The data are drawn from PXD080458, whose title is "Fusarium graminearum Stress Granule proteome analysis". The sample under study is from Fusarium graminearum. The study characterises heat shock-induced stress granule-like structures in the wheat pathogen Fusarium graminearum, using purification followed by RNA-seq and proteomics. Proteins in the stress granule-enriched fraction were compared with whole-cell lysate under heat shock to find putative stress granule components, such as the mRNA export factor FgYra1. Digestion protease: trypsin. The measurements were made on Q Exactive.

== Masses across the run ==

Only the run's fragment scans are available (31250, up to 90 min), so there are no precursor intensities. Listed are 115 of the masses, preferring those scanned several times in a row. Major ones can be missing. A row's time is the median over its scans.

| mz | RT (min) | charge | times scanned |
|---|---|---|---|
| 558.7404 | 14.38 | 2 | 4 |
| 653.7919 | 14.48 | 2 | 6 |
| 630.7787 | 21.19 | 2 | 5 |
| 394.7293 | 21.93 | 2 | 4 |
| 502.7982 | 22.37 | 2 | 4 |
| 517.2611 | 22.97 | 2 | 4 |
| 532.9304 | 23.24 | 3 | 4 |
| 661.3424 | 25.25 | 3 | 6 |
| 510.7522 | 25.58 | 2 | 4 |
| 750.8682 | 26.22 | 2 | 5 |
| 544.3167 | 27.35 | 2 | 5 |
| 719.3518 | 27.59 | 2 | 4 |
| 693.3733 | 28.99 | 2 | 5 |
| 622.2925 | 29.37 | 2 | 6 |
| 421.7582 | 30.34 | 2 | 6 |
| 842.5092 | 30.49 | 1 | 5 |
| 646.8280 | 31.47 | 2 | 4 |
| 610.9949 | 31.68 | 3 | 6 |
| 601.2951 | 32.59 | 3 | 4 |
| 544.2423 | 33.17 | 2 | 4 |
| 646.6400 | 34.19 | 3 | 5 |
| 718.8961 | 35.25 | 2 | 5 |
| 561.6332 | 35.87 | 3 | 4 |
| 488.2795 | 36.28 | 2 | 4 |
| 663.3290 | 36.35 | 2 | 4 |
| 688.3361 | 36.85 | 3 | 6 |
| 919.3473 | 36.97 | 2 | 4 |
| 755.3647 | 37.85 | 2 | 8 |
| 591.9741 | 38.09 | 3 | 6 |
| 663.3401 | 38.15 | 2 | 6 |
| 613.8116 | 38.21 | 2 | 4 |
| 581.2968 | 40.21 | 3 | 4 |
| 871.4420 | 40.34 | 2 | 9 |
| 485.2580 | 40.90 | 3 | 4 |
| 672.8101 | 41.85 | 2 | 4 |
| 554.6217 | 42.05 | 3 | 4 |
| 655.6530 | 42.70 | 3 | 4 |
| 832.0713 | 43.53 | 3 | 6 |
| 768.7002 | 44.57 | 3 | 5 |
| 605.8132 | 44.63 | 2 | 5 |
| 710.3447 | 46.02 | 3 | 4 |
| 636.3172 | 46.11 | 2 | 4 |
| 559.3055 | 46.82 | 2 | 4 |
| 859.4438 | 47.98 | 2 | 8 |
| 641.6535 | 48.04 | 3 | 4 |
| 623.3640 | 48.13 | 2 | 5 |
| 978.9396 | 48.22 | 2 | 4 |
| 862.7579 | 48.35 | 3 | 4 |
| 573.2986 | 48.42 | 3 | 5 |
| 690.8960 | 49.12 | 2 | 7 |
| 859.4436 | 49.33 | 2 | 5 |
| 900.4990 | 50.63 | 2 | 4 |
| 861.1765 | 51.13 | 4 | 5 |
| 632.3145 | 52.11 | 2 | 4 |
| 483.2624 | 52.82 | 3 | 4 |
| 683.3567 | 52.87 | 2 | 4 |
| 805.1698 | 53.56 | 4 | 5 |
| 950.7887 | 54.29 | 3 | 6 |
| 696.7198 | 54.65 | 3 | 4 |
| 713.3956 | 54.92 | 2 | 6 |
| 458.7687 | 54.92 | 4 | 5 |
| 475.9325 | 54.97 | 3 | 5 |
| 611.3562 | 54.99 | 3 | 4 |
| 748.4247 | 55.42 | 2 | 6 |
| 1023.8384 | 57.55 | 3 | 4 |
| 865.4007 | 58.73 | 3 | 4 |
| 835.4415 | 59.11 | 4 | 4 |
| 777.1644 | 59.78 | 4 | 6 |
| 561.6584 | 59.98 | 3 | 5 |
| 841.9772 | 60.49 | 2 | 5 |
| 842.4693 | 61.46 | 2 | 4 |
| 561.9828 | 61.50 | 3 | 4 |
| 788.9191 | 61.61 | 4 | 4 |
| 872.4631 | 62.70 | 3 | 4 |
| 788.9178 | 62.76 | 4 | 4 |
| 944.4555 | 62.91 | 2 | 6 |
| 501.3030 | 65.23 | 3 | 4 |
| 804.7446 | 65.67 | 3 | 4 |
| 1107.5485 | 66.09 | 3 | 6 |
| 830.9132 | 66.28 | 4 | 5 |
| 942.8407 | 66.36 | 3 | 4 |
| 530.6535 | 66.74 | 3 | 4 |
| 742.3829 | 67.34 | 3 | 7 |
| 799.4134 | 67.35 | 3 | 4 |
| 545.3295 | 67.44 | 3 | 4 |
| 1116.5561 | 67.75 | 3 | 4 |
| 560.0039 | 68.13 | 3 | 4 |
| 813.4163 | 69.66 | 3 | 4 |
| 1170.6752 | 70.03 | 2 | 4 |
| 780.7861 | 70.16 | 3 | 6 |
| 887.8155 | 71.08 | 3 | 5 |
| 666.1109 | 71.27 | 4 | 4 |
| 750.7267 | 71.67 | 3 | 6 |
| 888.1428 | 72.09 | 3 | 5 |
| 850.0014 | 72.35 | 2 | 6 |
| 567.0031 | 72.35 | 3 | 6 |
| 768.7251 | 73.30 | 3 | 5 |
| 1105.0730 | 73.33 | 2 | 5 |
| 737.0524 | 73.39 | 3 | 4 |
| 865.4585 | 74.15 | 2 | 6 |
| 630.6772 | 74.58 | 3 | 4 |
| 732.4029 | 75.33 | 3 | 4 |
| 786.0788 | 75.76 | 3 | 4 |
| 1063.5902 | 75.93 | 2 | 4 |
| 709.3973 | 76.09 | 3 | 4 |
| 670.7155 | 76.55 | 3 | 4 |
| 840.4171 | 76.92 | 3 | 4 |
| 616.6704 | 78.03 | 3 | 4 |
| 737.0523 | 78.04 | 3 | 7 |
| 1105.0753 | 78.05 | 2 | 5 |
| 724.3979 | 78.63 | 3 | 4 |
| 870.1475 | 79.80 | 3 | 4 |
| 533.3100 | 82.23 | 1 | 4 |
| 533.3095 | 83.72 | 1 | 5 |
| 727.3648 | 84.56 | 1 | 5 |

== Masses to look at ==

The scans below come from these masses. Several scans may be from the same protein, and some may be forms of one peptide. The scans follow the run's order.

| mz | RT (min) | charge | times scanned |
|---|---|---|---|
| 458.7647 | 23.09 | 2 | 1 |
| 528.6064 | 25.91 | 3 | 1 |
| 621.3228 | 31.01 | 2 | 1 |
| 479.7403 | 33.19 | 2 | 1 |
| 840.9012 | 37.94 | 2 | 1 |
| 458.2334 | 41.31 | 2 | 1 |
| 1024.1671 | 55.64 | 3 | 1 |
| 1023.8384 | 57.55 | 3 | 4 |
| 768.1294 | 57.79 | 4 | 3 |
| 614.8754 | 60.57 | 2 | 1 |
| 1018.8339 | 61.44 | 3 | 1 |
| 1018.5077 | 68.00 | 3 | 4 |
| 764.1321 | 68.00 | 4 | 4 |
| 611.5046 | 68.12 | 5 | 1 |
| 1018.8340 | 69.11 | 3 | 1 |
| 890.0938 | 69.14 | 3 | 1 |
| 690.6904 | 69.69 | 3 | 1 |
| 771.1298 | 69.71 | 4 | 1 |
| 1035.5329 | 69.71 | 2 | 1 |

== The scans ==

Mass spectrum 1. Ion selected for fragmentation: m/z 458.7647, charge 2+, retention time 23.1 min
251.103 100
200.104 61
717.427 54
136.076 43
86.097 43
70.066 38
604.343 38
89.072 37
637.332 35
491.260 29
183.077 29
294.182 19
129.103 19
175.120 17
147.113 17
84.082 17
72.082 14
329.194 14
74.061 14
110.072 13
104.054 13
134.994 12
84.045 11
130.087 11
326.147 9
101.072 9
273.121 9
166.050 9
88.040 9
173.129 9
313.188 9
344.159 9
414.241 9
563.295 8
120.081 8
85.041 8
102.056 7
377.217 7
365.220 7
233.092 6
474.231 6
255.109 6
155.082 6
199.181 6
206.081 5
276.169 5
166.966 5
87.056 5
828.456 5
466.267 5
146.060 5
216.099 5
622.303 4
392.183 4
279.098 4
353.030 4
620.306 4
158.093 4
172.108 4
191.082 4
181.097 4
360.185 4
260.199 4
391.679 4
Ranking:
1) AQLLNTTR - 99%
Source protein: Pyridoxal phosphate homeostasis protein (FUG_LOCUS258091, A0A2H3HD33, Gibberella zeae)
What each peak is: {"b(2)": 200.104, "y(6)": 717.427, "Imm-L/I": 86.097, "y(5)": 604.343, "y(4)": 491.260, "b(2)-NH3": 183.077, "y(1)": 175.120, "Imm-T": 74.061, "Imm-Q-NH3": 84.045, "Imm-Q": 101.072, "b(3)": 313.188, "y(7)-H2O++": 414.241, "y(3)": 377.217, "y(4)-NH3": 474.231, "y(2)": 276.169, "Imm-N": 87.056, "y(7)-NH3": 828.456, "y(1)-NH3": 158.093, "a(2)": 172.108, "y(3)-NH3": 360.185}

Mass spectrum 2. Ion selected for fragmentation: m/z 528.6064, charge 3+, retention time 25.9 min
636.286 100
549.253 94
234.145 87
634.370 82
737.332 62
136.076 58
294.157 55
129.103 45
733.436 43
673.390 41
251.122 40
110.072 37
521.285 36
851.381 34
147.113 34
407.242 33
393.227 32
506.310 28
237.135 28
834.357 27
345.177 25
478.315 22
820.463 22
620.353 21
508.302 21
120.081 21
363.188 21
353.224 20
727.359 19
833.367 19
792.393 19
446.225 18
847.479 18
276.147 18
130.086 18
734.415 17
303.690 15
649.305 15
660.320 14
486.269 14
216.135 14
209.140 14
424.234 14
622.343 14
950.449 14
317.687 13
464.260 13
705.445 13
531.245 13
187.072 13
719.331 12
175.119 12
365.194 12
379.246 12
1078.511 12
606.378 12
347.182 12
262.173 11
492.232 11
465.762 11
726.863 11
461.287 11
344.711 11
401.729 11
Ranking:
1) IGVHVQVNTSGEESK - 99%
Source protein: Pyridoxal phosphate homeostasis protein (FUG_LOCUS258091, A0A2H3HD33, Gibberella zeae)
What each peak is: {"y(6)": 636.286, "y(5)": 549.253, "y(2)": 234.145, "b(6)": 634.370, "y(7)": 737.332, "internal GVH": 294.157, "y(1)-H2O": 129.103, "b(7)": 733.436, "Imm-H": 110.072, "y(8)": 851.381, "y(1)": 147.113, "b(4)": 407.242, "internal GVHV": 393.227, "b(5)": 506.310, "internal VH": 237.135, "y(8)-NH3": 834.357, "y(3)-H2O": 345.177, "a(5)": 478.315, "y(3)": 363.188, "y(14)-NH3++": 727.359, "y(8)-H2O": 833.367, "b(8)": 847.479, "y(1)-NH3": 130.086, "y(12)-NH3++": 649.305, "y(2)-H2O": 216.135, "internal VH-CO": 209.140, "y(9)": 950.449, "b(6)++": 317.687, "internal VHVQ": 464.260, "a(7)": 705.445, "y(5)-H2O": 531.245, "internal GE": 187.072, "internal HVQ": 365.194, "a(4)": 379.246, "y(10)": 1078.511, "a(6)": 606.378, "y(4)": 492.232, "b(9)-H2O++": 465.762, "y(14)-H2O++": 726.863}

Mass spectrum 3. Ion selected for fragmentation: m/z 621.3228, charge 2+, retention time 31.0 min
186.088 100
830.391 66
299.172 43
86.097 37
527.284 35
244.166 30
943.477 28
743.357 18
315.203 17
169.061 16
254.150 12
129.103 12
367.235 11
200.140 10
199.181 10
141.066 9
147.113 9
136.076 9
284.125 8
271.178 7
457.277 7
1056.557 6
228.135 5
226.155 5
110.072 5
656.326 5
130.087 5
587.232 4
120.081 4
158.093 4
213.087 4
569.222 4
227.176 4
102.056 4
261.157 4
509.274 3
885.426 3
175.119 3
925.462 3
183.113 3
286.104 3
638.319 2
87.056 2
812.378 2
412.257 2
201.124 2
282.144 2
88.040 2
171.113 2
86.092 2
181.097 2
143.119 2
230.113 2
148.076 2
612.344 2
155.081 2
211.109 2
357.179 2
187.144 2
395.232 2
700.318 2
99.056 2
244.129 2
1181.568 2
Ranking:
1) ANLLSSEPDAPK - 99%
Source protein: Pyridoxal phosphate homeostasis protein (FUG_LOCUS258091, A0A2H3HD33, Gibberella zeae)
What each peak is: {"b(2)": 186.088, "y(8)": 830.391, "b(3)": 299.172, "Imm-L/I": 86.097, "y(5)": 527.284, "y(2)": 244.166, "y(9)": 943.477, "y(7)": 743.357, "y(3)": 315.203, "b(2)-NH3": 169.061, "y(1)-H2O": 129.103, "internal NL-CO": 200.140, "internal LL-CO": 199.181, "y(1)": 147.113, "internal PDA": 284.125, "a(3)": 271.178, "y(10)": 1056.557, "internal NL": 228.135, "y(2)-H2O": 226.155, "y(6)": 656.326, "y(1)-NH3": 130.087, "a(2)": 158.093, "internal PD": 213.087, "internal LL": 227.176, "Imm-E": 102.056, "y(5)-H2O": 509.274, "y(9)-H2O": 925.462, "internal LS-H2O": 183.113, "y(6)-H2O": 638.319, "Imm-N": 87.056, "y(8)-H2O": 812.378, "b(4)": 412.257, "internal LS": 201.124, "b(3)-NH3": 282.144, "Imm-D": 88.040, "b(4)-NH3": 395.232}

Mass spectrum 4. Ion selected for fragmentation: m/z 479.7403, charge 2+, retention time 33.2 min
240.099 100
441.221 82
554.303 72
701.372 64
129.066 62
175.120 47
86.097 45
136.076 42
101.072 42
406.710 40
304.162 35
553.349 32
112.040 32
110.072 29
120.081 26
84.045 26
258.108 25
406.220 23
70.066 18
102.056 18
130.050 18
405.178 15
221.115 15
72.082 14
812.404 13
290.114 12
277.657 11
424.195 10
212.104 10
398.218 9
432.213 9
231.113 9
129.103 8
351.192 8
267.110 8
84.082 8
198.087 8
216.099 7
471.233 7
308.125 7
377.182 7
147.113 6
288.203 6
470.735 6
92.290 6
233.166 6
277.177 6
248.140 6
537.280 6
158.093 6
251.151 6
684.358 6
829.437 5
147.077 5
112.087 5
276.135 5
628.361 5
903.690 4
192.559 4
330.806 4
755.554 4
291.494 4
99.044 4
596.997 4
Ranking: no peptide assigned

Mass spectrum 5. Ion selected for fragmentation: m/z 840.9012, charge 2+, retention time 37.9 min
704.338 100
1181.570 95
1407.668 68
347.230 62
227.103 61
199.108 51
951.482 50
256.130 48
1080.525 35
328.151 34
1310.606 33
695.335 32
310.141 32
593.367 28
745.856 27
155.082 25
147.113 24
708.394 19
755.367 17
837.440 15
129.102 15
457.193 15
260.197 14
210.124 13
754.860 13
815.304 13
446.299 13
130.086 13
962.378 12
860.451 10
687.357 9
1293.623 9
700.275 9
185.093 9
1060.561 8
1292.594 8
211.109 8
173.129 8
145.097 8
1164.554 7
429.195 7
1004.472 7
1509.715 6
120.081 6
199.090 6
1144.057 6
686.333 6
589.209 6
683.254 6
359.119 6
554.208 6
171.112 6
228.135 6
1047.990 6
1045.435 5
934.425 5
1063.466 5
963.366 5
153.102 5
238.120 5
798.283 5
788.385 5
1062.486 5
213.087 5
Ranking:
1) ATTPETENEDFVSLK - 99%
Source protein: Pyridoxal phosphate homeostasis protein (FUG_LOCUS258091, A0A2H3HD33, Gibberella zeae)
What each peak is: {"y(12)++": 704.338, "y(10)": 1181.570, "y(12)": 1407.668, "y(3)": 347.230, "internal PE": 227.103, "internal TP": 199.108, "y(8)": 951.482, "b(3)-H2O": 256.130, "y(9)": 1080.525, "internal TPE": 328.151, "y(11)": 1310.606, "y(12)-H2O++": 695.335, "internal TPE-H2O": 310.141, "y(5)": 593.367, "y(13)-H2O++": 745.856, "b(2)-H2O": 155.082, "y(1)": 147.113, "y(6)": 708.394, "y(13)++ isotope": 755.367, "y(7)": 837.440, "y(1)-H2O": 129.102, "internal PETE": 457.193, "y(2)": 260.197, "y(13)++": 754.860, "y(4)": 446.299, "y(1)-NH3": 130.086, "y(11)-H2O": 1292.594, "a(2)": 145.097, "y(10)-NH3": 1164.554, "Imm-F": 120.081, "internal NED": 359.119, "internal TP-CO": 171.112}

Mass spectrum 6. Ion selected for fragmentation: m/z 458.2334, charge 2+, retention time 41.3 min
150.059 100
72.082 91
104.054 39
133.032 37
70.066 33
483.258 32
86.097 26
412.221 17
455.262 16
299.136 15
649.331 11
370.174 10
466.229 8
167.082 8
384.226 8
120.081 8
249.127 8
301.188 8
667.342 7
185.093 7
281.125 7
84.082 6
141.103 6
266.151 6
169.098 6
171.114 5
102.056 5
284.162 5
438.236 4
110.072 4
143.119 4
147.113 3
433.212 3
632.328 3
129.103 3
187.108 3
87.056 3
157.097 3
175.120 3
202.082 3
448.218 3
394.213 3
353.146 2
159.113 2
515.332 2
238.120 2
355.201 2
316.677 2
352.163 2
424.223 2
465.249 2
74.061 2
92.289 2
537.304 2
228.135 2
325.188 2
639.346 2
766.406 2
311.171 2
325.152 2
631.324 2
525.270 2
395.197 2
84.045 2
Ranking:
1) APSNLPSVM - 98%
Source protein: Small ribosomal subunit protein uS2 (RPS0, A0A2H3HG08, Gibberella zeae)
What each peak is: {"y(1)": 150.059, "Imm-V": 72.082, "Imm-M": 104.054, "Imm-P": 70.066, "b(5)": 483.258, "Imm-L/I": 86.097, "internal PSNL": 412.221, "a(5)": 455.262, "internal PSN": 299.136, "b(7)-H2O": 649.331, "b(4)": 370.174, "b(5)-NH3": 466.229, "internal PS-H2O": 167.082, "y(2)": 249.127, "b(7)": 667.342, "internal PS": 185.093, "internal PSN-H2O": 281.125, "a(2)": 141.103, "internal PSV-H2O": 266.151, "b(2)": 169.098, "internal PSV": 284.162, "y(4)": 433.212, "internal SV": 187.108, "Imm-N": 87.056, "internal PS-CO": 157.097, "internal SN": 202.082, "b(4)-NH3": 353.146, "internal SV-CO": 159.113, "b(3)-H2O": 238.120, "b(4)-H2O": 352.163, "b(5)-H2O": 465.249, "a(3)": 228.135, "internal NLP": 325.188, "a(7)": 639.346, "b(8)": 766.406}

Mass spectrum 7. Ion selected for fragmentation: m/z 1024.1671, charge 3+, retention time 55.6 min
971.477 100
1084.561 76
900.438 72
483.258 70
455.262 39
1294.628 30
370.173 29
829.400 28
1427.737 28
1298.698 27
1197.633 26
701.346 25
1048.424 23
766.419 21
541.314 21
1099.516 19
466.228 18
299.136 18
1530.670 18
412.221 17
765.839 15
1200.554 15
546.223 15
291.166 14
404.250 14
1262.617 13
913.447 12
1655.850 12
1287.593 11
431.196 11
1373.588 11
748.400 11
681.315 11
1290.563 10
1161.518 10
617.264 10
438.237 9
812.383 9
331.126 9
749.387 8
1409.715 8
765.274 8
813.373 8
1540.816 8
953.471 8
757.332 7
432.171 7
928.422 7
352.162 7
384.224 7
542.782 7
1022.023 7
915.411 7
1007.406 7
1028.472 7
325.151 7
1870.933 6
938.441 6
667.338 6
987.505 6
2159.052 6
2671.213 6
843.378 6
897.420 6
Against scan 6, the neutral mass is about 2155.03 Da heavier. Shared peaks include that scan's b(4), b(5), b(7) and b(8).
Ranking:
1) APSNLPSVM(ox)N(deam)ATSQDIETLLAAQC(cam)HLGSK - 98%
Source protein: Small ribosomal subunit protein uS2 (RPS0, A0A2H3HG08, Gibberella zeae)
What each peak is: {"y(9)": 971.477, "y(10)": 1084.561, "y(8)": 900.438, "b(5)": 483.258, "a(5)": 455.262, "y(24)++": 1294.628, "b(4)": 370.173, "y(7)": 829.400, "y(13)": 1427.737, "y(12)": 1298.698, "y(11)": 1197.633, "y(6)": 701.346, "b(8)": 766.419, "y(5)": 541.314, "b(11)": 1099.516, "b(5)-NH3": 466.228, "internal PSN": 299.136, "b(15)": 1530.670, "internal PSNL": 412.221, "b(12)": 1200.554, "internal PSVM(ox)N(deam)": 546.223, "y(3)": 291.166, "y(4)": 404.250, "y(24)-CH4SO++": 1262.617, "b(9)": 913.447, "y(15)": 1655.850, "b(13)": 1287.593, "internal PSVM(ox)": 431.196, "b(8)-H2O": 748.400, "internal PSVM(ox)N(deam)A": 617.264, "y(7)-NH3": 812.383, "internal SQD": 331.126, "b(8)-NH3": 749.387, "y(13)-H2O": 1409.715, "y(14)": 1540.816, "y(9)-H2O": 953.471, "internal TSQD": 432.171, "b(4)-H2O": 352.162, "internal LAAQ": 384.224, "y(10)++": 542.782, "y(19)++": 1022.023, "b(10)": 1028.472, "y(17)": 1870.933, "b(7)": 667.338}

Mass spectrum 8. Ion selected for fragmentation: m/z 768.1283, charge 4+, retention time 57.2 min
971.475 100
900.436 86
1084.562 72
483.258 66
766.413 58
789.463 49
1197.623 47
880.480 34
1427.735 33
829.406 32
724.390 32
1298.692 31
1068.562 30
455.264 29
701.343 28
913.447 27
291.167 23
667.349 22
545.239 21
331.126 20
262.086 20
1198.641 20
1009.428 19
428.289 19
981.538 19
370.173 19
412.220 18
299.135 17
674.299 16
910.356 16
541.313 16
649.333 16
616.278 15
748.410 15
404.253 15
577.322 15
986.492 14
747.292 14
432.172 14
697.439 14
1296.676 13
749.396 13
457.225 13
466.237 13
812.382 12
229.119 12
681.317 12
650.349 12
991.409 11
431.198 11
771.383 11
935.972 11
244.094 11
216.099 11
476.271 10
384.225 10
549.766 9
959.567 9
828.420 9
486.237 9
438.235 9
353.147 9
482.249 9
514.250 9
Against scan 7, this peptide measures about 1.00 Da lighter. Recurring here: that scan's y(5), y(6), y(7), y(8), y(9), y(10), y(12) and y(13).
Ranking:
1) APSNLPSVM(ox)NATSQDIETLLAAQC(cam)HLGSK - 98%
Source protein: Small ribosomal subunit protein uS2 (RPS0, A0A2H3HG08, Gibberella zeae)
What each peak is: {"y(9)": 971.475, "y(8)": 900.436, "y(10)": 1084.562, "b(5)": 483.258, "b(8)": 766.413, "y(13)": 1427.735, "y(7)": 829.406, "y(12)": 1298.692, "a(5)": 455.264, "y(6)": 701.343, "b(9)": 913.447, "y(3)": 291.167, "b(7)": 667.349, "internal PSVM(ox)N": 545.239, "internal SQD": 331.126, "internal M(ox)N": 262.086, "b(4)": 370.173, "internal PSNL": 412.220, "internal PSN": 299.135, "y(5)": 541.313, "b(7)-H2O": 649.333, "internal PSVM(ox)NA": 616.278, "b(8)-H2O": 748.410, "y(4)": 404.253, "y(18)++": 986.492, "internal TSQD": 432.172, "b(5)-NH3": 466.237, "y(7)-NH3": 812.382, "internal DI": 229.119, "internal PSVM(ox)": 431.198, "y(17)++": 935.972, "internal QD": 244.094, "internal SQ": 216.099, "internal LAAQ": 384.225, "y(15)++": 828.420, "y(9)++": 486.237, "b(4)-NH3": 353.147}
Further peaks fit a co-eluting peptide: WSETGADYVVESTGVFTTIDK, 3+, precursor 769.03. Ions: y(4) 476.271, y(5) 577.322, y(6) 724.390, b(7) 747.292, y(8) 880.480, b(8) 910.356, b(9) 1009.428, y(10) 1068.562, y(12) 1296.676

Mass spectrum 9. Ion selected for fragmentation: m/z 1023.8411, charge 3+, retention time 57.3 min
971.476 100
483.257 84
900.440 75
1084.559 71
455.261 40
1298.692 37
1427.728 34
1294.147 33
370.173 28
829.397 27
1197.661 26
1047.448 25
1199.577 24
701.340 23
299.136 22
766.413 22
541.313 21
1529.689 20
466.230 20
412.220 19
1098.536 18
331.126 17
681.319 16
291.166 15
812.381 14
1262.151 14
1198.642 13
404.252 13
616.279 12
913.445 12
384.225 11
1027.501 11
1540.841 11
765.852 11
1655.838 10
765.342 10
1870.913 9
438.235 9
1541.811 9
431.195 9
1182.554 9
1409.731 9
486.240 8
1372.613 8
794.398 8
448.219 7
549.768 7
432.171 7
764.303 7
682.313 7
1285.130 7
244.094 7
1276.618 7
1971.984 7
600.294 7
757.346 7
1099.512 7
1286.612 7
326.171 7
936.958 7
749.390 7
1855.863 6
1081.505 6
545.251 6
The same neutral mass as scan 8, at another charge and at about the same time. The peaks in common include that scan's y(6), y(7), y(8), y(9), y(9)++, y(10), y(12) and y(13).
Ranking:
1) APSNLPSVM(ox)NATSQDIETLLAAQC(cam)HLGSK - 85%
2) PASNLPSVM(ox)NATSQDIETLLAAQC(cam)HLGSK - 10%
The peaks leave doubt about the order of one residue pair.
Source protein: Small ribosomal subunit protein uS2 (RPS0, A0A2H3HG08, Gibberella zeae)
What each peak is for the first candidate: {"y(9)": 971.476, "b(5)": 483.257, "y(8)": 900.440, "y(10)": 1084.559, "a(5)": 455.261, "y(12)": 1298.692, "y(13)": 1427.728, "y(24)++": 1294.147, "b(4)": 370.173, "y(7)": 829.397, "y(11)": 1197.661, "b(12)": 1199.577, "y(6)": 701.340, "internal PSN": 299.136, "b(8)": 766.413, "y(5)": 541.313, "b(15)": 1529.689, "b(5)-NH3": 466.230, "internal PSNL": 412.220, "b(11)": 1098.536, "internal SQD": 331.126, "y(3)": 291.166, "y(7)-NH3": 812.381, "y(4)": 404.252, "internal PSVM(ox)NA": 616.279, "b(9)": 913.445, "internal LAAQ": 384.225, "b(10)": 1027.501, "y(14)": 1540.841, "y(15)": 1655.838, "y(17)": 1870.913, "internal PSVM(ox)": 431.195, "b(12)-NH3": 1182.554, "y(13)-H2O": 1409.731, "y(9)++": 486.240, "internal TSQD": 432.171, "y(24)-H2O++": 1285.130, "internal QD": 244.094, "y(18)": 1971.984, "b(13)": 1286.612, "b(8)-NH3": 749.390, "b(18)-NH3": 1855.863, "b(11)-NH3": 1081.505}

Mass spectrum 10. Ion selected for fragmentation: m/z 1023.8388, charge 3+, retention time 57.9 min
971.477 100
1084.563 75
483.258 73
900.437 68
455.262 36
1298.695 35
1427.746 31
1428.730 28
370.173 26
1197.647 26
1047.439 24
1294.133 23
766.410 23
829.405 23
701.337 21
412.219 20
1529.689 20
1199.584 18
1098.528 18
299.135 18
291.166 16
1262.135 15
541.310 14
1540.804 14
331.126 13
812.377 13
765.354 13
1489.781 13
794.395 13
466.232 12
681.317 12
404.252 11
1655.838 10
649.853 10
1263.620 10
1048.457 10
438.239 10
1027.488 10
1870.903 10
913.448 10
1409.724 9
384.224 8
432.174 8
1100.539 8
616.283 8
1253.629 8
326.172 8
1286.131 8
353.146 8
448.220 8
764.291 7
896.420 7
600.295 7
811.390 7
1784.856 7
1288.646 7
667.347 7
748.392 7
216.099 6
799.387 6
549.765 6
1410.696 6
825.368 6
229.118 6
Same precursor as scan 9. The peaks in common include that scan's y(8), y(9), y(10), y(11), y(12), y(13), y(15) and y(24)++.
Ranking:
1) APSNLPSVM(ox)NATSQDIETLLAAQC(cam)HLGSK - 90%
2) PASNLPSVM(ox)NATSQDIETLLAAQC(cam)HLGSK - 5%
The peaks leave doubt about the order of one residue pair.
Source protein: Small ribosomal subunit protein uS2 (RPS0, A0A2H3HG08, Gibberella zeae)
What each peak is for the first candidate: {"y(9)": 971.477, "y(10)": 1084.563, "b(5)": 483.258, "y(8)": 900.437, "a(5)": 455.262, "y(12)": 1298.695, "y(13)": 1427.746, "b(4)": 370.173, "y(11)": 1197.647, "y(24)++": 1294.133, "b(8)": 766.410, "y(7)": 829.405, "y(6)": 701.337, "internal PSNL": 412.219, "b(15)": 1529.689, "b(12)": 1199.584, "b(11)": 1098.528, "internal PSN": 299.135, "y(3)": 291.166, "y(24)-CH4SO++": 1262.135, "y(5)": 541.310, "y(14)": 1540.804, "internal SQD": 331.126, "y(7)-NH3": 812.377, "b(5)-NH3": 466.232, "y(4)": 404.252, "y(15)": 1655.838, "y(12)++": 649.853, "b(10)": 1027.488, "b(9)": 913.448, "y(13)-H2O": 1409.724, "internal LAAQ": 384.224, "internal TSQD": 432.174, "b(4)-NH3": 353.146, "b(9)-NH3": 896.420, "y(7)-H2O": 811.390, "b(7)": 667.347, "b(8)-H2O": 748.392, "internal SQ": 216.099, "y(13)-NH3": 1410.696, "internal DI": 229.118}

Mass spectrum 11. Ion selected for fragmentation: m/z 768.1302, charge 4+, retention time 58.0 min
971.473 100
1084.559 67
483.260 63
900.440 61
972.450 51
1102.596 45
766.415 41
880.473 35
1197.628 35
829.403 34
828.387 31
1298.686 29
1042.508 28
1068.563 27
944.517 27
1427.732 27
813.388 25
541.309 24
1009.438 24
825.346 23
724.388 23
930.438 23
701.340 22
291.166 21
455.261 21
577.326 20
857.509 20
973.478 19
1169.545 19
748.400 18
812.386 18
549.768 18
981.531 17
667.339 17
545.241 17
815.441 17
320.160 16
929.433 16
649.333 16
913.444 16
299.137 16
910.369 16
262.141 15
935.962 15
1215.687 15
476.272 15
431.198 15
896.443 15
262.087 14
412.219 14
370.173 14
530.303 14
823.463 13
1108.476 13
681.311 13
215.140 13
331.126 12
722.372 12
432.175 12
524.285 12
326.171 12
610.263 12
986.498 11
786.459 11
The same neutral mass as scan 10, in a different charge state and at about the same time. The peaks in common include that scan's y(6), y(7), y(8), y(9), y(10), y(11), y(12) and y(13).
Ranking:
1) APSNLPSVM(ox)NATSQDIETLLAAQC(cam)HLGSK - 98%
Source protein: Small ribosomal subunit protein uS2 (RPS0, A0A2H3HG08, Gibberella zeae)
What each peak is: {"y(9)": 971.473, "y(10)": 1084.559, "b(5)": 483.260, "y(8)": 900.440, "b(8)": 766.415, "y(11)": 1197.628, "y(7)": 829.403, "y(12)": 1298.686, "y(13)": 1427.732, "y(5)": 541.309, "y(6)": 701.340, "y(3)": 291.166, "a(5)": 455.261, "b(8)-H2O": 748.400, "y(7)-NH3": 812.386, "b(7)": 667.339, "internal PSVM(ox)N": 545.241, "b(7)-H2O": 649.333, "b(9)": 913.444, "internal PSN": 299.137, "y(17)++": 935.962, "internal PSVM(ox)": 431.198, "internal M(ox)N": 262.087, "internal PSNL": 412.219, "b(4)": 370.173, "internal TL": 215.140, "internal SQD": 331.126, "internal TSQD": 432.175, "y(5)-NH3": 524.285, "y(18)++": 986.498}

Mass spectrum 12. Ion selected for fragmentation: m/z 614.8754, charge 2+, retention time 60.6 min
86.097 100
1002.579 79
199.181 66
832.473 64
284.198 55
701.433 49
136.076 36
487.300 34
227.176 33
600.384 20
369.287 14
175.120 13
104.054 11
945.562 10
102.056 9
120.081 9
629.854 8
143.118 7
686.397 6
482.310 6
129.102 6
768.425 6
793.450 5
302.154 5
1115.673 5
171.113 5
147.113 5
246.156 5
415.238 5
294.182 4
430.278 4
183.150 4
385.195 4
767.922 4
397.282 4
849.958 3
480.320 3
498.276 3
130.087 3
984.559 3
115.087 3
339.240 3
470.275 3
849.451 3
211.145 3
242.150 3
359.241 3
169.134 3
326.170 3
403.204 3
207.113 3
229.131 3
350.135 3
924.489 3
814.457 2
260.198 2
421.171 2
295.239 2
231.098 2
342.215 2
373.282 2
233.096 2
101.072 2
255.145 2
Ranking:
1) LLGLMTIGAIAR - 99%
Source protein: Pyridoxal phosphate homeostasis protein (FUG_LOCUS258091, A0A2H3HD33, Gibberella zeae)
What each peak is: {"Imm-L/I": 86.097, "y(10)": 1002.579, "a(2)": 199.181, "y(8)": 832.473, "b(3)": 284.198, "y(7)": 701.433, "y(5)": 487.300, "b(2)": 227.176, "y(6)": 600.384, "a(4)": 369.287, "y(1)": 175.120, "Imm-M": 104.054, "y(9)": 945.562, "internal LG-CO": 143.118, "internal GLM": 302.154, "y(11)": 1115.673, "internal LG": 171.113, "y(2)": 246.156, "internal LGLM": 415.238, "y(4)": 430.278, "b(4)": 397.282, "y(5)-NH3": 470.275, "internal IGA": 242.150, "y(3)": 359.241, "internal GLMT": 403.204, "y(2)-NH3": 229.131, "y(8)-H2O": 814.457, "y(3)-NH3": 342.215, "internal MT": 233.096}

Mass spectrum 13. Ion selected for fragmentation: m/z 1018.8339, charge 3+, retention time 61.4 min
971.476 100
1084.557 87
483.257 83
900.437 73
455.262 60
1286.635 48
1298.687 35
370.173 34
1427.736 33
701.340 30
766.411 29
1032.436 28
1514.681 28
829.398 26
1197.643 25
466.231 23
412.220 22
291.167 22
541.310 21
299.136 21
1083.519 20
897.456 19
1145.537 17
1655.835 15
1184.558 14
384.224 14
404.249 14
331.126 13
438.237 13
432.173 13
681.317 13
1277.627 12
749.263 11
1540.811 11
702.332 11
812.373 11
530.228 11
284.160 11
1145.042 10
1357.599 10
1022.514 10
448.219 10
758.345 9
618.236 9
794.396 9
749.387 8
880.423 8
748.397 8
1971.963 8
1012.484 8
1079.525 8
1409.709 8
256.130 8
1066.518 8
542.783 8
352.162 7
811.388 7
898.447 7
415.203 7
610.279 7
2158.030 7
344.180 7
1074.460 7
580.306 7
Compared with scan 7, the neutral mass is about 16.00 Da lighter. The peaks in common include that scan's y(9), y(10), y(10)++, y(11), y(12), y(13), y(14) and y(15). Moved by the same mass: scan 7's b(9) to 897.456, b(10) to 1012.484, b(11) to 1083.519, b(12) to 1184.558, b(15) to 1514.681.
Ranking:
1) APSNLPSVMN(deam)ATSQDIETLLAAQC(cam)HLGSK - 95%
Source protein: Small ribosomal subunit protein uS2 (RPS0, A0A2H3HG08, Gibberella zeae)
What each peak is: {"y(9)": 971.476, "y(10)": 1084.557, "b(5)": 483.257, "y(8)": 900.437, "a(5)": 455.262, "y(24)++": 1286.635, "y(12)": 1298.687, "b(4)": 370.173, "y(13)": 1427.736, "y(6)": 701.340, "b(8)": 766.411, "b(15)": 1514.681, "y(7)": 829.398, "y(11)": 1197.643, "b(5)-NH3": 466.231, "internal PSNL": 412.220, "y(3)": 291.167, "y(5)": 541.310, "internal PSN": 299.136, "b(11)": 1083.519, "b(9)": 897.456, "y(21)++ isotope": 1145.537, "y(15)": 1655.835, "b(12)": 1184.558, "internal LAAQ": 384.224, "y(4)": 404.249, "internal SQD": 331.126, "internal TSQD": 432.173, "y(24)-H2O++": 1277.627, "y(14)": 1540.811, "y(7)-NH3": 812.373, "internal PSVMN(deam)": 530.228, "internal PSV": 284.160, "y(21)++": 1145.042, "b(8)-NH3": 749.387, "b(9)-NH3": 880.423, "b(8)-H2O": 748.397, "y(18)": 1971.963, "b(10)": 1012.484, "y(20)++": 1079.525, "y(13)-H2O": 1409.709, "b(3)": 256.130, "y(10)++": 542.783, "b(4)-H2O": 352.162, "y(7)-H2O": 811.388, "y(7)++": 415.203, "y(20)": 2158.030, "internal IET": 344.180, "b(6)": 580.306}

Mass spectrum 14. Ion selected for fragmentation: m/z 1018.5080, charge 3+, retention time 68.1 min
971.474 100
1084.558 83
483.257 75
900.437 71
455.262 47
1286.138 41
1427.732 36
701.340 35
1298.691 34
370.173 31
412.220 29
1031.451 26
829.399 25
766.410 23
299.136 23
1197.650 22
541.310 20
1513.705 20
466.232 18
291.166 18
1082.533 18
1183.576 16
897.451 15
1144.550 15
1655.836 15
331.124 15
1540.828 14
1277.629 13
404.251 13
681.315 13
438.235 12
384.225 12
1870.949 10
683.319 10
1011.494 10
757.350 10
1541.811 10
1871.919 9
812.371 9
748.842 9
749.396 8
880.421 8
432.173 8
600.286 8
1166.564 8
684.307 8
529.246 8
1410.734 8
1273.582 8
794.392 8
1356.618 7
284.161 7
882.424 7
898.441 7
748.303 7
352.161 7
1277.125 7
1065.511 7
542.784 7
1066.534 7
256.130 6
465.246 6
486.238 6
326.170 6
Relative to scan 13, the neutral mass is about 0.98 Da lighter. Shared peaks include that scan's y(9), y(10), y(10)++, y(11), y(12), y(13), y(14) and y(15). Moved by the same mass, divided by the ion's charge: that scan's b(10) to 1011.494, b(11) to 1082.533, b(12) to 1183.576, b(15) to 1513.705, y(21)++ to 1144.550.
Ranking:
1) APSNLPSVMNATSQDIETLLAAQC(cam)HLGSK - 99%
Source protein: Small ribosomal subunit protein uS2 (RPS0, A0A2H3HG08, Gibberella zeae)
What each peak is: {"y(9)": 971.474, "y(10)": 1084.558, "b(5)": 483.257, "y(8)": 900.437, "a(5)": 455.262, "y(24)++": 1286.138, "y(13)": 1427.732, "y(6)": 701.340, "y(12)": 1298.691, "b(4)": 370.173, "internal PSNL": 412.220, "y(7)": 829.399, "b(8)": 766.410, "internal PSN": 299.136, "y(11)": 1197.650, "y(5)": 541.310, "b(15)": 1513.705, "b(5)-NH3": 466.232, "y(3)": 291.166, "b(11)": 1082.533, "b(12)": 1183.576, "b(9)": 897.451, "y(21)++": 1144.550, "y(15)": 1655.836, "internal SQD": 331.124, "y(14)": 1540.828, "y(24)-NH3++": 1277.629, "y(4)": 404.251, "internal LAAQ": 384.225, "y(17)": 1870.949, "b(10)": 1011.494, "y(7)-NH3": 812.371, "b(9)-NH3": 880.421, "internal TSQD": 432.173, "internal PSVMNA": 600.286, "internal PSVMN": 529.246, "internal PSV": 284.161, "y(8)-H2O": 882.424, "b(4)-H2O": 352.161, "y(24)-H2O++": 1277.125, "b(11)-NH3": 1065.511, "y(10)++": 542.784, "b(3)": 256.130, "b(5)-H2O": 465.246, "y(9)++": 486.238}

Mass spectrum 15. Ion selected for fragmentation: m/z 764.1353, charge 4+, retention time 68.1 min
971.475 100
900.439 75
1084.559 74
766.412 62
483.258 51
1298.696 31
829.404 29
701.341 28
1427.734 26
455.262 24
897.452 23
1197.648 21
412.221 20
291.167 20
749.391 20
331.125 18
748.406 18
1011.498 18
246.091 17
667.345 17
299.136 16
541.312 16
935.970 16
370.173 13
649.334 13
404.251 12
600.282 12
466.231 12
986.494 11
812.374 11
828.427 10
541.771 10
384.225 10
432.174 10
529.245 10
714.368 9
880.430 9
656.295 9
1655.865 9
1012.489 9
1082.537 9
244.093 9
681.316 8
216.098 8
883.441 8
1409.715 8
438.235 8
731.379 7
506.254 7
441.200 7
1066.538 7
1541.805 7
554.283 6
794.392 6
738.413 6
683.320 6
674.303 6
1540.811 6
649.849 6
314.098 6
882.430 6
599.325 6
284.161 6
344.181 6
The same neutral mass as scan 14, at another charge and at about the same time. Recurring here: scan 14's y(7), y(8), y(9), y(10), y(11), y(12), y(13) and y(14).
Ranking:
1) APSNLPSVMNATSQDIETLLAAQC(cam)HLGSK - 85%
Source protein: Small ribosomal subunit protein uS2 (RPS0, A0A2H3HG08, Gibberella zeae)
What each peak is: {"y(9)": 971.475, "y(8)": 900.439, "y(10)": 1084.559, "b(8)": 766.412, "b(5)": 483.258, "y(12)": 1298.696, "y(7)": 829.404, "y(6)": 701.341, "y(13)": 1427.734, "a(5)": 455.262, "b(9)": 897.452, "y(11)": 1197.648, "internal PSNL": 412.221, "y(3)": 291.167, "b(8)-NH3": 749.391, "internal SQD": 331.125, "b(8)-H2O": 748.406, "b(10)": 1011.498, "internal MN": 246.091, "b(7)": 667.345, "internal PSN": 299.136, "y(5)": 541.312, "y(17)++": 935.970, "b(4)": 370.173, "b(7)-H2O": 649.334, "y(4)": 404.251, "internal PSVMNA": 600.282, "b(5)-NH3": 466.231, "y(18)++": 986.494, "y(7)-NH3": 812.374, "y(15)++": 828.427, "internal LAAQ": 384.225, "internal TSQD": 432.174, "internal PSVMN": 529.245, "y(13)++": 714.368, "b(9)-NH3": 880.430, "b(11)": 1082.537, "internal QD": 244.093, "internal SQ": 216.098, "y(13)-H2O": 1409.715, "y(10)-H2O": 1066.538, "y(14) isotope": 1541.805, "a(8)": 738.413, "y(14)": 1540.811, "y(12)++": 649.849, "y(8)-H2O": 882.430, "y(11)++": 599.325, "internal PSV": 284.161, "internal IET": 344.181}

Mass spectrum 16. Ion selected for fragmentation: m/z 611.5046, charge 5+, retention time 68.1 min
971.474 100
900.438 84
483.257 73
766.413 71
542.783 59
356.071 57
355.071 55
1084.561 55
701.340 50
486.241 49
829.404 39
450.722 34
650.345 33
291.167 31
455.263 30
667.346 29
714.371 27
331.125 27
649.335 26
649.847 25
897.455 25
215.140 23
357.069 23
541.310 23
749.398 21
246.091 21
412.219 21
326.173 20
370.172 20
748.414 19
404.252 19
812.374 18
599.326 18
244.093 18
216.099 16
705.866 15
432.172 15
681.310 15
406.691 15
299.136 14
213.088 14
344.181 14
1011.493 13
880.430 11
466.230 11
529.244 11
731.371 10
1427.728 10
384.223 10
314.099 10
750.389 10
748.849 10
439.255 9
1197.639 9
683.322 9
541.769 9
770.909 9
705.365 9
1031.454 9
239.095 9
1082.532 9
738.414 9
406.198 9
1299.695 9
The same neutral mass as scan 14, at another charge and at about the same time. Recurring here: scan 14's y(7), y(8), y(9), y(9)++, y(10), y(10)++, y(11) and y(13).
Ranking:
1) APSNLPSVMNATSQDIETLLAAQC(cam)HLGSK - 99%
Source protein: Small ribosomal subunit protein uS2 (RPS0, A0A2H3HG08, Gibberella zeae)
What each peak is: {"y(9)": 971.474, "y(8)": 900.438, "b(5)": 483.257, "b(8)": 766.413, "y(10)++": 542.783, "y(10)": 1084.561, "y(6)": 701.340, "y(9)++": 486.241, "y(7)": 829.404, "y(8)++": 450.722, "y(12)++ isotope": 650.345, "y(3)": 291.167, "a(5)": 455.263, "b(7)": 667.346, "y(13)++": 714.371, "internal SQD": 331.125, "b(7)-H2O": 649.335, "y(12)++": 649.847, "b(9)": 897.455, "internal TL": 215.140, "y(5)": 541.310, "internal MN": 246.091, "internal PSNL": 412.219, "internal IET-H2O": 326.173, "b(4)": 370.172, "y(4)": 404.252, "y(7)-NH3": 812.374, "y(11)++": 599.326, "internal QD": 244.093, "internal SQ": 216.099, "y(13)-H2O++ isotope": 705.866, "internal TSQD": 432.172, "y(7)-NH3++": 406.691, "internal PSN": 299.136, "internal IET": 344.181, "b(10)": 1011.493, "b(9)-NH3": 880.430, "b(5)-NH3": 466.230, "internal PSVMN": 529.244, "y(13)": 1427.728, "internal LAAQ": 384.223, "y(11)": 1197.639, "y(14)++": 770.909, "y(13)-H2O++": 705.365, "b(11)": 1082.532, "a(8)": 738.414, "y(7)-H2O++": 406.198}

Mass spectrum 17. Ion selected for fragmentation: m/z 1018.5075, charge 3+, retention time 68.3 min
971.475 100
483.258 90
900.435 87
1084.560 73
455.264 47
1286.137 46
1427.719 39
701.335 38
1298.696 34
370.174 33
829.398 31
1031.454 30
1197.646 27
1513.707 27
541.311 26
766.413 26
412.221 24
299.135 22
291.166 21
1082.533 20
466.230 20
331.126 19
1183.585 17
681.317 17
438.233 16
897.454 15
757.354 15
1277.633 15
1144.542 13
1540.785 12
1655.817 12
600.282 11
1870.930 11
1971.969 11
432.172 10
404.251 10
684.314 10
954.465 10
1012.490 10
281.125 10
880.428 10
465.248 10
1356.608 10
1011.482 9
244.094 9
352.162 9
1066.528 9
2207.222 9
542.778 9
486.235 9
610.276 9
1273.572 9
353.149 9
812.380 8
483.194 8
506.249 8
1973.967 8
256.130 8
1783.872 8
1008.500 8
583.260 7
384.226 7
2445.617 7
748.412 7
The same precursor as scan 14 and at about the same time. The peaks in common include scan 14's y(10)++, y(11), y(12), y(13), y(15), y(17), y(21)++ and y(24)++.
Ranking:
1) APSNLPSVMNATSQDIETLLAAQC(cam)HLGSK - 98%
Source protein: Small ribosomal subunit protein uS2 (RPS0, A0A2H3HG08, Gibberella zeae)
What each peak is: {"y(9)": 971.475, "b(5)": 483.258, "y(8)": 900.435, "y(10)": 1084.560, "a(5)": 455.264, "y(24)++": 1286.137, "y(13)": 1427.719, "y(6)": 701.335, "y(12)": 1298.696, "b(4)": 370.174, "y(7)": 829.398, "y(11)": 1197.646, "b(15)": 1513.707, "y(5)": 541.311, "b(8)": 766.413, "internal PSNL": 412.221, "internal PSN": 299.135, "y(3)": 291.166, "b(11)": 1082.533, "b(5)-NH3": 466.230, "internal SQD": 331.126, "b(12)": 1183.585, "b(9)": 897.454, "y(24)-NH3++": 1277.633, "y(21)++": 1144.542, "y(15)": 1655.817, "internal PSVMNA": 600.282, "y(17)": 1870.930, "y(18)": 1971.969, "internal TSQD": 432.172, "y(4)": 404.251, "y(6)-NH3": 684.314, "precursor-H2O+++": 1012.490, "internal PSN-H2O": 281.125, "b(9)-NH3": 880.428, "b(5)-H2O": 465.248, "b(10)": 1011.482, "internal QD": 244.094, "b(4)-H2O": 352.162, "y(10)-H2O": 1066.528, "y(10)++": 542.778, "y(9)++": 486.235, "b(4)-NH3": 353.149, "y(7)-NH3": 812.380, "b(3)": 256.130, "y(16)": 1783.872, "internal LAAQ": 384.226, "b(8)-H2O": 748.412}

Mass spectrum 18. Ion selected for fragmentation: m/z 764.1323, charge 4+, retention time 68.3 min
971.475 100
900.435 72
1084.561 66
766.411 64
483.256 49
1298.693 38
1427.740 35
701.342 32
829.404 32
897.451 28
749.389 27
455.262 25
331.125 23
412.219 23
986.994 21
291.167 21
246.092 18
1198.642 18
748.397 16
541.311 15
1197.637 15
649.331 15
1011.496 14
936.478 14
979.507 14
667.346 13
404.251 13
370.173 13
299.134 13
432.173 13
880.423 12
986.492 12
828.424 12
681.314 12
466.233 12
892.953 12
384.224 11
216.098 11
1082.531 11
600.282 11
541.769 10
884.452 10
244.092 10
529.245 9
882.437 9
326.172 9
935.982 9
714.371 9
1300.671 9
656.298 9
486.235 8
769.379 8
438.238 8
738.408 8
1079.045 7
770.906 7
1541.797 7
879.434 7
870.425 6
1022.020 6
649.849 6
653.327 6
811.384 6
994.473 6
Same neutral mass as scan 17, at another charge and at about the same time. Shared peaks include scan 17's y(7), y(8), y(9), y(9)++, y(10), y(11), y(12) and y(13).
Ranking:
1) APSNLPSVMNATSQDIETLLAAQC(cam)HLGSK - 95%
Source protein: Small ribosomal subunit protein uS2 (RPS0, A0A2H3HG08, Gibberella zeae)
What each peak is: {"y(9)": 971.475, "y(8)": 900.435, "y(10)": 1084.561, "b(8)": 766.411, "b(5)": 483.256, "y(12)": 1298.693, "y(13)": 1427.740, "y(6)": 701.342, "y(7)": 829.404, "b(9)": 897.451, "b(8)-NH3": 749.389, "a(5)": 455.262, "internal SQD": 331.125, "internal PSNL": 412.219, "y(18)++ isotope": 986.994, "y(3)": 291.167, "internal MN": 246.092, "y(11) isotope": 1198.642, "b(8)-H2O": 748.397, "y(5)": 541.311, "y(11)": 1197.637, "b(7)-H2O": 649.331, "b(10)": 1011.496, "y(17)++ isotope": 936.478, "b(7)": 667.346, "y(4)": 404.251, "b(4)": 370.173, "internal PSN": 299.134, "internal TSQD": 432.173, "b(9)-NH3": 880.423, "y(18)++": 986.492, "y(15)++": 828.424, "b(5)-NH3": 466.233, "internal LAAQ": 384.224, "internal SQ": 216.098, "b(11)": 1082.531, "internal PSVMNA": 600.282, "internal QD": 244.092, "internal PSVMN": 529.245, "y(8)-H2O": 882.437, "y(17)++": 935.982, "y(13)++": 714.371, "y(9)++": 486.235, "y(20)++": 1079.045, "y(14)++": 770.906, "b(9)-H2O": 879.434, "y(19)++": 1022.020, "y(12)++": 649.849, "y(7)-H2O": 811.384, "b(10)-NH3": 994.473}

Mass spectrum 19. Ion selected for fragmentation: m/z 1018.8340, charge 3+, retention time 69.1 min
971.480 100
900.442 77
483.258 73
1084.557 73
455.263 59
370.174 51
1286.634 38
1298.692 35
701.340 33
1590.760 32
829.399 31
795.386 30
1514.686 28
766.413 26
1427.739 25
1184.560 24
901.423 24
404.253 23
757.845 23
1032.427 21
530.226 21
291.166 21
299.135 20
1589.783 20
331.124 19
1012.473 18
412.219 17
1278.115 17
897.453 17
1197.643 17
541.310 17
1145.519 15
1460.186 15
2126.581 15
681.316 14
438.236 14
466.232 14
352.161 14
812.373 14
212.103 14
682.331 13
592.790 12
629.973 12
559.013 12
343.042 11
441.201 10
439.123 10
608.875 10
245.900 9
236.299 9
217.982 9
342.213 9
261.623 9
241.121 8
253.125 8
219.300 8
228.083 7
Same precursor as scan 13, but 8 min later. Recurring here: scan 13's y(7), y(8), y(9), y(10), y(11), y(12), y(13) and y(24)++.
Ranking:
1) APSNLPSVMN(deam)ATSQDIETLLAAQC(cam)HLGSK - 95%
Source protein: Small ribosomal subunit protein uS2 (RPS0, A0A2H3HG08, Gibberella zeae)
What each peak is: {"y(9)": 971.480, "y(8)": 900.442, "b(5)": 483.258, "y(10)": 1084.557, "a(5)": 455.263, "b(4)": 370.174, "y(24)++": 1286.634, "y(12)": 1298.692, "y(6)": 701.340, "y(7)": 829.399, "b(15)": 1514.686, "b(8)": 766.413, "y(13)": 1427.739, "b(12)": 1184.560, "y(4)": 404.253, "internal PSVMN(deam)": 530.226, "y(3)": 291.166, "internal PSN": 299.135, "internal SQD": 331.124, "b(10)": 1012.473, "internal PSNL": 412.219, "y(24)-NH3++": 1278.115, "b(9)": 897.453, "y(11)": 1197.643, "y(5)": 541.310, "b(5)-NH3": 466.232, "b(4)-H2O": 352.161, "y(7)-NH3": 812.373}

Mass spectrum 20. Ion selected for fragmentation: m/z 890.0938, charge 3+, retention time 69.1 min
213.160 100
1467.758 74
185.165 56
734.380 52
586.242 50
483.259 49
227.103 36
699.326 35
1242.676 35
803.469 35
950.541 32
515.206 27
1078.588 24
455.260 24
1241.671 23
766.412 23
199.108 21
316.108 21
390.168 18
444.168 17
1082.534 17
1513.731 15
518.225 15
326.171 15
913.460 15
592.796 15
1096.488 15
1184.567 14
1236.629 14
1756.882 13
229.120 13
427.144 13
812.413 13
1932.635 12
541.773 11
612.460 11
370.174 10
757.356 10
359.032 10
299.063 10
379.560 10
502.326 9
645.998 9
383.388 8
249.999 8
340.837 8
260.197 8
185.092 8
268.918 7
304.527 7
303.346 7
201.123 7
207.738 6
Compared with scan 16, the neutral mass is about 385.23 Da lighter. Recurring here: scan 16's b(4), b(5), b(8) and b(11). Moved by the same mass: that scan's y(6) to 316.108 (y(2) here), y(7) to 444.168 (y(3) here), y(8) to 515.206 (y(4) here), y(9) to 586.242 (y(5) here), y(10) to 699.326 (y(6) here).
Ranking:
1) APSNLPSVMNATSQDIETLLAAQC(cam)H - 90%
Source protein: Small ribosomal subunit protein uS2 (RPS0, A0A2H3HG08, Gibberella zeae)
What each peak is: {"y(5)": 586.242, "b(5)": 483.259, "y(6)": 699.326, "y(4)": 515.206, "a(5)": 455.260, "b(8)": 766.412, "y(2)": 316.108, "y(3)": 444.168, "b(11)": 1082.534, "y(8)": 913.460, "y(3)-NH3": 427.144, "y(7)": 812.413, "b(4)": 370.174}

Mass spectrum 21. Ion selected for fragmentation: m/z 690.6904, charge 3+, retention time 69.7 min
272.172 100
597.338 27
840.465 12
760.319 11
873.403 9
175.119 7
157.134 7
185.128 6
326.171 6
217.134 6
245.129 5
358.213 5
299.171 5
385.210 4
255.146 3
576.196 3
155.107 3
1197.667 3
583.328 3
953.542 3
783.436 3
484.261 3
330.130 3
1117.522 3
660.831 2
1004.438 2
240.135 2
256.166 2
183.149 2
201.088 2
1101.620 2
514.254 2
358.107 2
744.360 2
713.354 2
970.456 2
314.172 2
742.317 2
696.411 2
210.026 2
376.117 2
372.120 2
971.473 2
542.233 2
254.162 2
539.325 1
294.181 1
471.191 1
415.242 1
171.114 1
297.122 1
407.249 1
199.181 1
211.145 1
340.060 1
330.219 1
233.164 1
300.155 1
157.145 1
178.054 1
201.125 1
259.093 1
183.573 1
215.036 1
Ranking:
1) ALAEEMDIPFLGSVPLDPR - 99%
Source protein: Cytosolic Fe-S cluster assembly factor NBP35 (NBP35, Q4HZ34, Gibberella zeae)
What each peak is: {"y(2)": 272.172, "y(5)": 597.338, "y(8)": 840.465, "b(7)": 760.319, "b(8)": 873.403, "y(1)": 175.119, "a(2)": 157.134, "b(2)": 185.128, "internal DIP": 326.171, "internal PF-CO": 217.134, "internal PF": 245.129, "internal IPF": 358.213, "y(5)++": 299.171, "b(4)": 385.210, "y(2)-NH3": 255.146, "y(11)": 1197.667, "y(9)": 953.542, "y(7)": 783.436, "internal AEE": 330.130, "b(10)": 1117.522, "b(3)": 256.166, "internal IP-CO": 183.149, "internal AE": 201.088, "b(5)": 514.254, "internal EMD-H2O": 358.107, "b(9)": 970.456, "internal LAE": 314.172, "b(7)-H2O": 742.317, "y(6)": 696.411, "internal EMD": 376.117, "y(2)-H2O": 254.162, "internal LG": 171.114, "internal IP": 211.145, "internal EE": 259.093}

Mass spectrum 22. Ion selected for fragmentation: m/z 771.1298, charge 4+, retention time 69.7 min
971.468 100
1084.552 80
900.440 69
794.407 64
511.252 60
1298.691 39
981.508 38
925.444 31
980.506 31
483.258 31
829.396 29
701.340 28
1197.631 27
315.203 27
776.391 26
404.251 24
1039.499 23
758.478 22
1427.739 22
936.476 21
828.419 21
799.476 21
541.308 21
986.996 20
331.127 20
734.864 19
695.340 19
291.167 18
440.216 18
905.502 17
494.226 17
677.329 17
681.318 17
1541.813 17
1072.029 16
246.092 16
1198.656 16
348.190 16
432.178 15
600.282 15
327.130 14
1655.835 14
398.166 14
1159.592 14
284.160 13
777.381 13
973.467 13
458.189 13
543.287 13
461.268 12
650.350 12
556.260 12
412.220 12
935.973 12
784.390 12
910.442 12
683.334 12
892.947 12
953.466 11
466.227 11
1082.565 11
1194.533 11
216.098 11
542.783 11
Compared with scan 15, the neutral mass is about 27.98 Da heavier. Shared peaks include scan 15's y(8), y(9), y(10), y(11), y(12), y(13), y(15)++ and y(17)++. Moved by the same mass: scan 15's b(7) to 695.340, b(8) to 794.407, b(9) to 925.444, b(10) to 1039.499.
Ranking:
1) APS(fo)NLPSVMNATSQDIETLLAAQC(cam)HLGSK - 75%
2) (fo)-APSNLPSVMNATSQDIETLLAAQC(cam)HLGSK - 10%
Same sequence; the site is what is uncertain.
Source protein: Small ribosomal subunit protein uS2 (RPS0, A0A2H3HG08, Gibberella zeae)
What each peak is for the first candidate: {"y(9)": 971.468, "y(10)": 1084.552, "y(8)": 900.440, "b(8)": 794.407, "b(5)": 511.252, "y(12)": 1298.691, "b(9)": 925.444, "a(5)": 483.258, "y(7)": 829.396, "y(6)": 701.340, "y(11)": 1197.631, "b(8)-H2O": 776.391, "y(4)": 404.251, "b(10)": 1039.499, "y(13)": 1427.739, "y(17)++ isotope": 936.476, "y(15)++": 828.419, "y(5)": 541.308, "internal SQD": 331.127, "b(7)": 695.340, "y(3)": 291.167, "internal PS(fo)NL": 440.216, "b(5)-NH3": 494.226, "b(7)-H2O": 677.329, "internal MN": 246.092, "internal PSVMNA": 600.282, "internal PS(fo)N": 327.130, "y(15)": 1655.835, "b(4)": 398.166, "internal PSV": 284.160, "b(8)-NH3": 777.381, "y(10)++ isotope": 543.287, "internal NLPS": 412.220, "y(17)++": 935.973, "y(6)-H2O": 683.334, "y(9)-H2O": 953.466, "b(12)-NH3": 1194.533, "internal SQ": 216.098, "y(10)++": 542.783}

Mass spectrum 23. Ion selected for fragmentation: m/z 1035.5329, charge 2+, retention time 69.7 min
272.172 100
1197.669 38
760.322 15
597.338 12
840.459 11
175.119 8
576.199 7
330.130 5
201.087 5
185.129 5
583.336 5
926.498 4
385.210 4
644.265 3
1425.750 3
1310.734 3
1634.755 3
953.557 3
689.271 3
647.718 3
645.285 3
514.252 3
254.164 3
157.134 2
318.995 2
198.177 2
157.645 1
Same neutral mass as scan 21, in a different charge state and at about the same time. Recurring here: scan 21's b(5), b(7), y(1), y(2), y(5), y(8), y(9) and y(11).
Ranking:
1) ALAEEMDIPFLGSVPLDPR - 99%
Source protein: Cytosolic Fe-S cluster assembly factor NBP35 (NBP35, Q4HZ34, Gibberella zeae)
What each peak is: {"y(2)": 272.172, "y(11)": 1197.669, "b(7)": 760.322, "y(5)": 597.338, "y(8)": 840.459, "y(1)": 175.119, "internal AEE": 330.130, "internal AE": 201.087, "b(2)": 185.129, "b(4)": 385.210, "y(12)": 1310.734, "y(9)": 953.557, "b(6)": 645.285, "b(5)": 514.252, "y(2)-H2O": 254.164, "a(2)": 157.134}

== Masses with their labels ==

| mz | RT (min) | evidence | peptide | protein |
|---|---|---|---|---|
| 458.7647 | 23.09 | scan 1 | AQLLNTTR | Pyridoxal phosphate homeostasis protein (A0A2H3HD33) |
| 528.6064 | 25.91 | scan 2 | IGVHVQVNTSGEESK | Pyridoxal phosphate homeostasis protein (A0A2H3HD33) |
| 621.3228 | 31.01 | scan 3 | ANLLSSEPDAPK | Pyridoxal phosphate homeostasis protein (A0A2H3HD33) |
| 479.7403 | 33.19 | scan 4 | unknown | - |
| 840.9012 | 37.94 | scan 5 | ATTPETENEDFVSLK | Pyridoxal phosphate homeostasis protein (A0A2H3HD33) |
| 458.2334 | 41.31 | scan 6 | APSNLPSVM | RPS0 |
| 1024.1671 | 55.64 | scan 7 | APSNLPSVM(ox)N(deam)ATSQDIETLLAAQC(cam)HLGSK | RPS0 |
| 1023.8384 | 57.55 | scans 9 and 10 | APSNLPSVM(ox)NATSQDIETLLAAQC(cam)HLGSK | RPS0 |
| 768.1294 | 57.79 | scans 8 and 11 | APSNLPSVM(ox)NATSQDIETLLAAQC(cam)HLGSK | RPS0 |
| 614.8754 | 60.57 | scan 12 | LLGLMTIGAIAR | Pyridoxal phosphate homeostasis protein (A0A2H3HD33) |
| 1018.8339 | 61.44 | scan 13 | APSNLPSVMN(deam)ATSQDIETLLAAQC(cam)HLGSK | RPS0 |
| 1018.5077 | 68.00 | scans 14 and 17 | APSNLPSVMNATSQDIETLLAAQC(cam)HLGSK | RPS0 |
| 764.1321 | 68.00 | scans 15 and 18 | APSNLPSVMNATSQDIETLLAAQC(cam)HLGSK | RPS0 |
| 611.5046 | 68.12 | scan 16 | APSNLPSVMNATSQDIETLLAAQC(cam)HLGSK | RPS0 |
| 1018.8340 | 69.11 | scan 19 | APSNLPSVMN(deam)ATSQDIETLLAAQC(cam)HLGSK | RPS0 |
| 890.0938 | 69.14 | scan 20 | APSNLPSVMNATSQDIETLLAAQC(cam)H | RPS0 |
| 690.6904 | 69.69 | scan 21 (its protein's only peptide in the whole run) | ALAEEMDIPFLGSVPLDPR | NBP35 (rests on one peptide) |
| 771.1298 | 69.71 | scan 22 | APS(fo)NLPSVMNATSQDIETLLAAQC(cam)HLGSK (site uncertain) | RPS0 |
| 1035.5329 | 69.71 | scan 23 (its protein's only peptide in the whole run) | ALAEEMDIPFLGSVPLDPR | NBP35 (rests on one peptide) |

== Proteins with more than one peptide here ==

- Scans 1, 2, 3, 5 and 12: 5 peptides of Pyridoxal phosphate homeostasis protein (FUG_LOCUS258091, A0A2H3HD33, Gibberella zeae). These scans cover residues 118-152, 177-188 and 191-205 of its 263 residues.
- Scans 6, 7, 8, 9, 10, 11, 13, 14, 15, 16, 17, 18, 19, 20 and 22: 3 peptides of Small ribosomal subunit protein uS2 (RPS0, A0A2H3HG08, Gibberella zeae). These scans cover residues 2-30 of its 294 residues.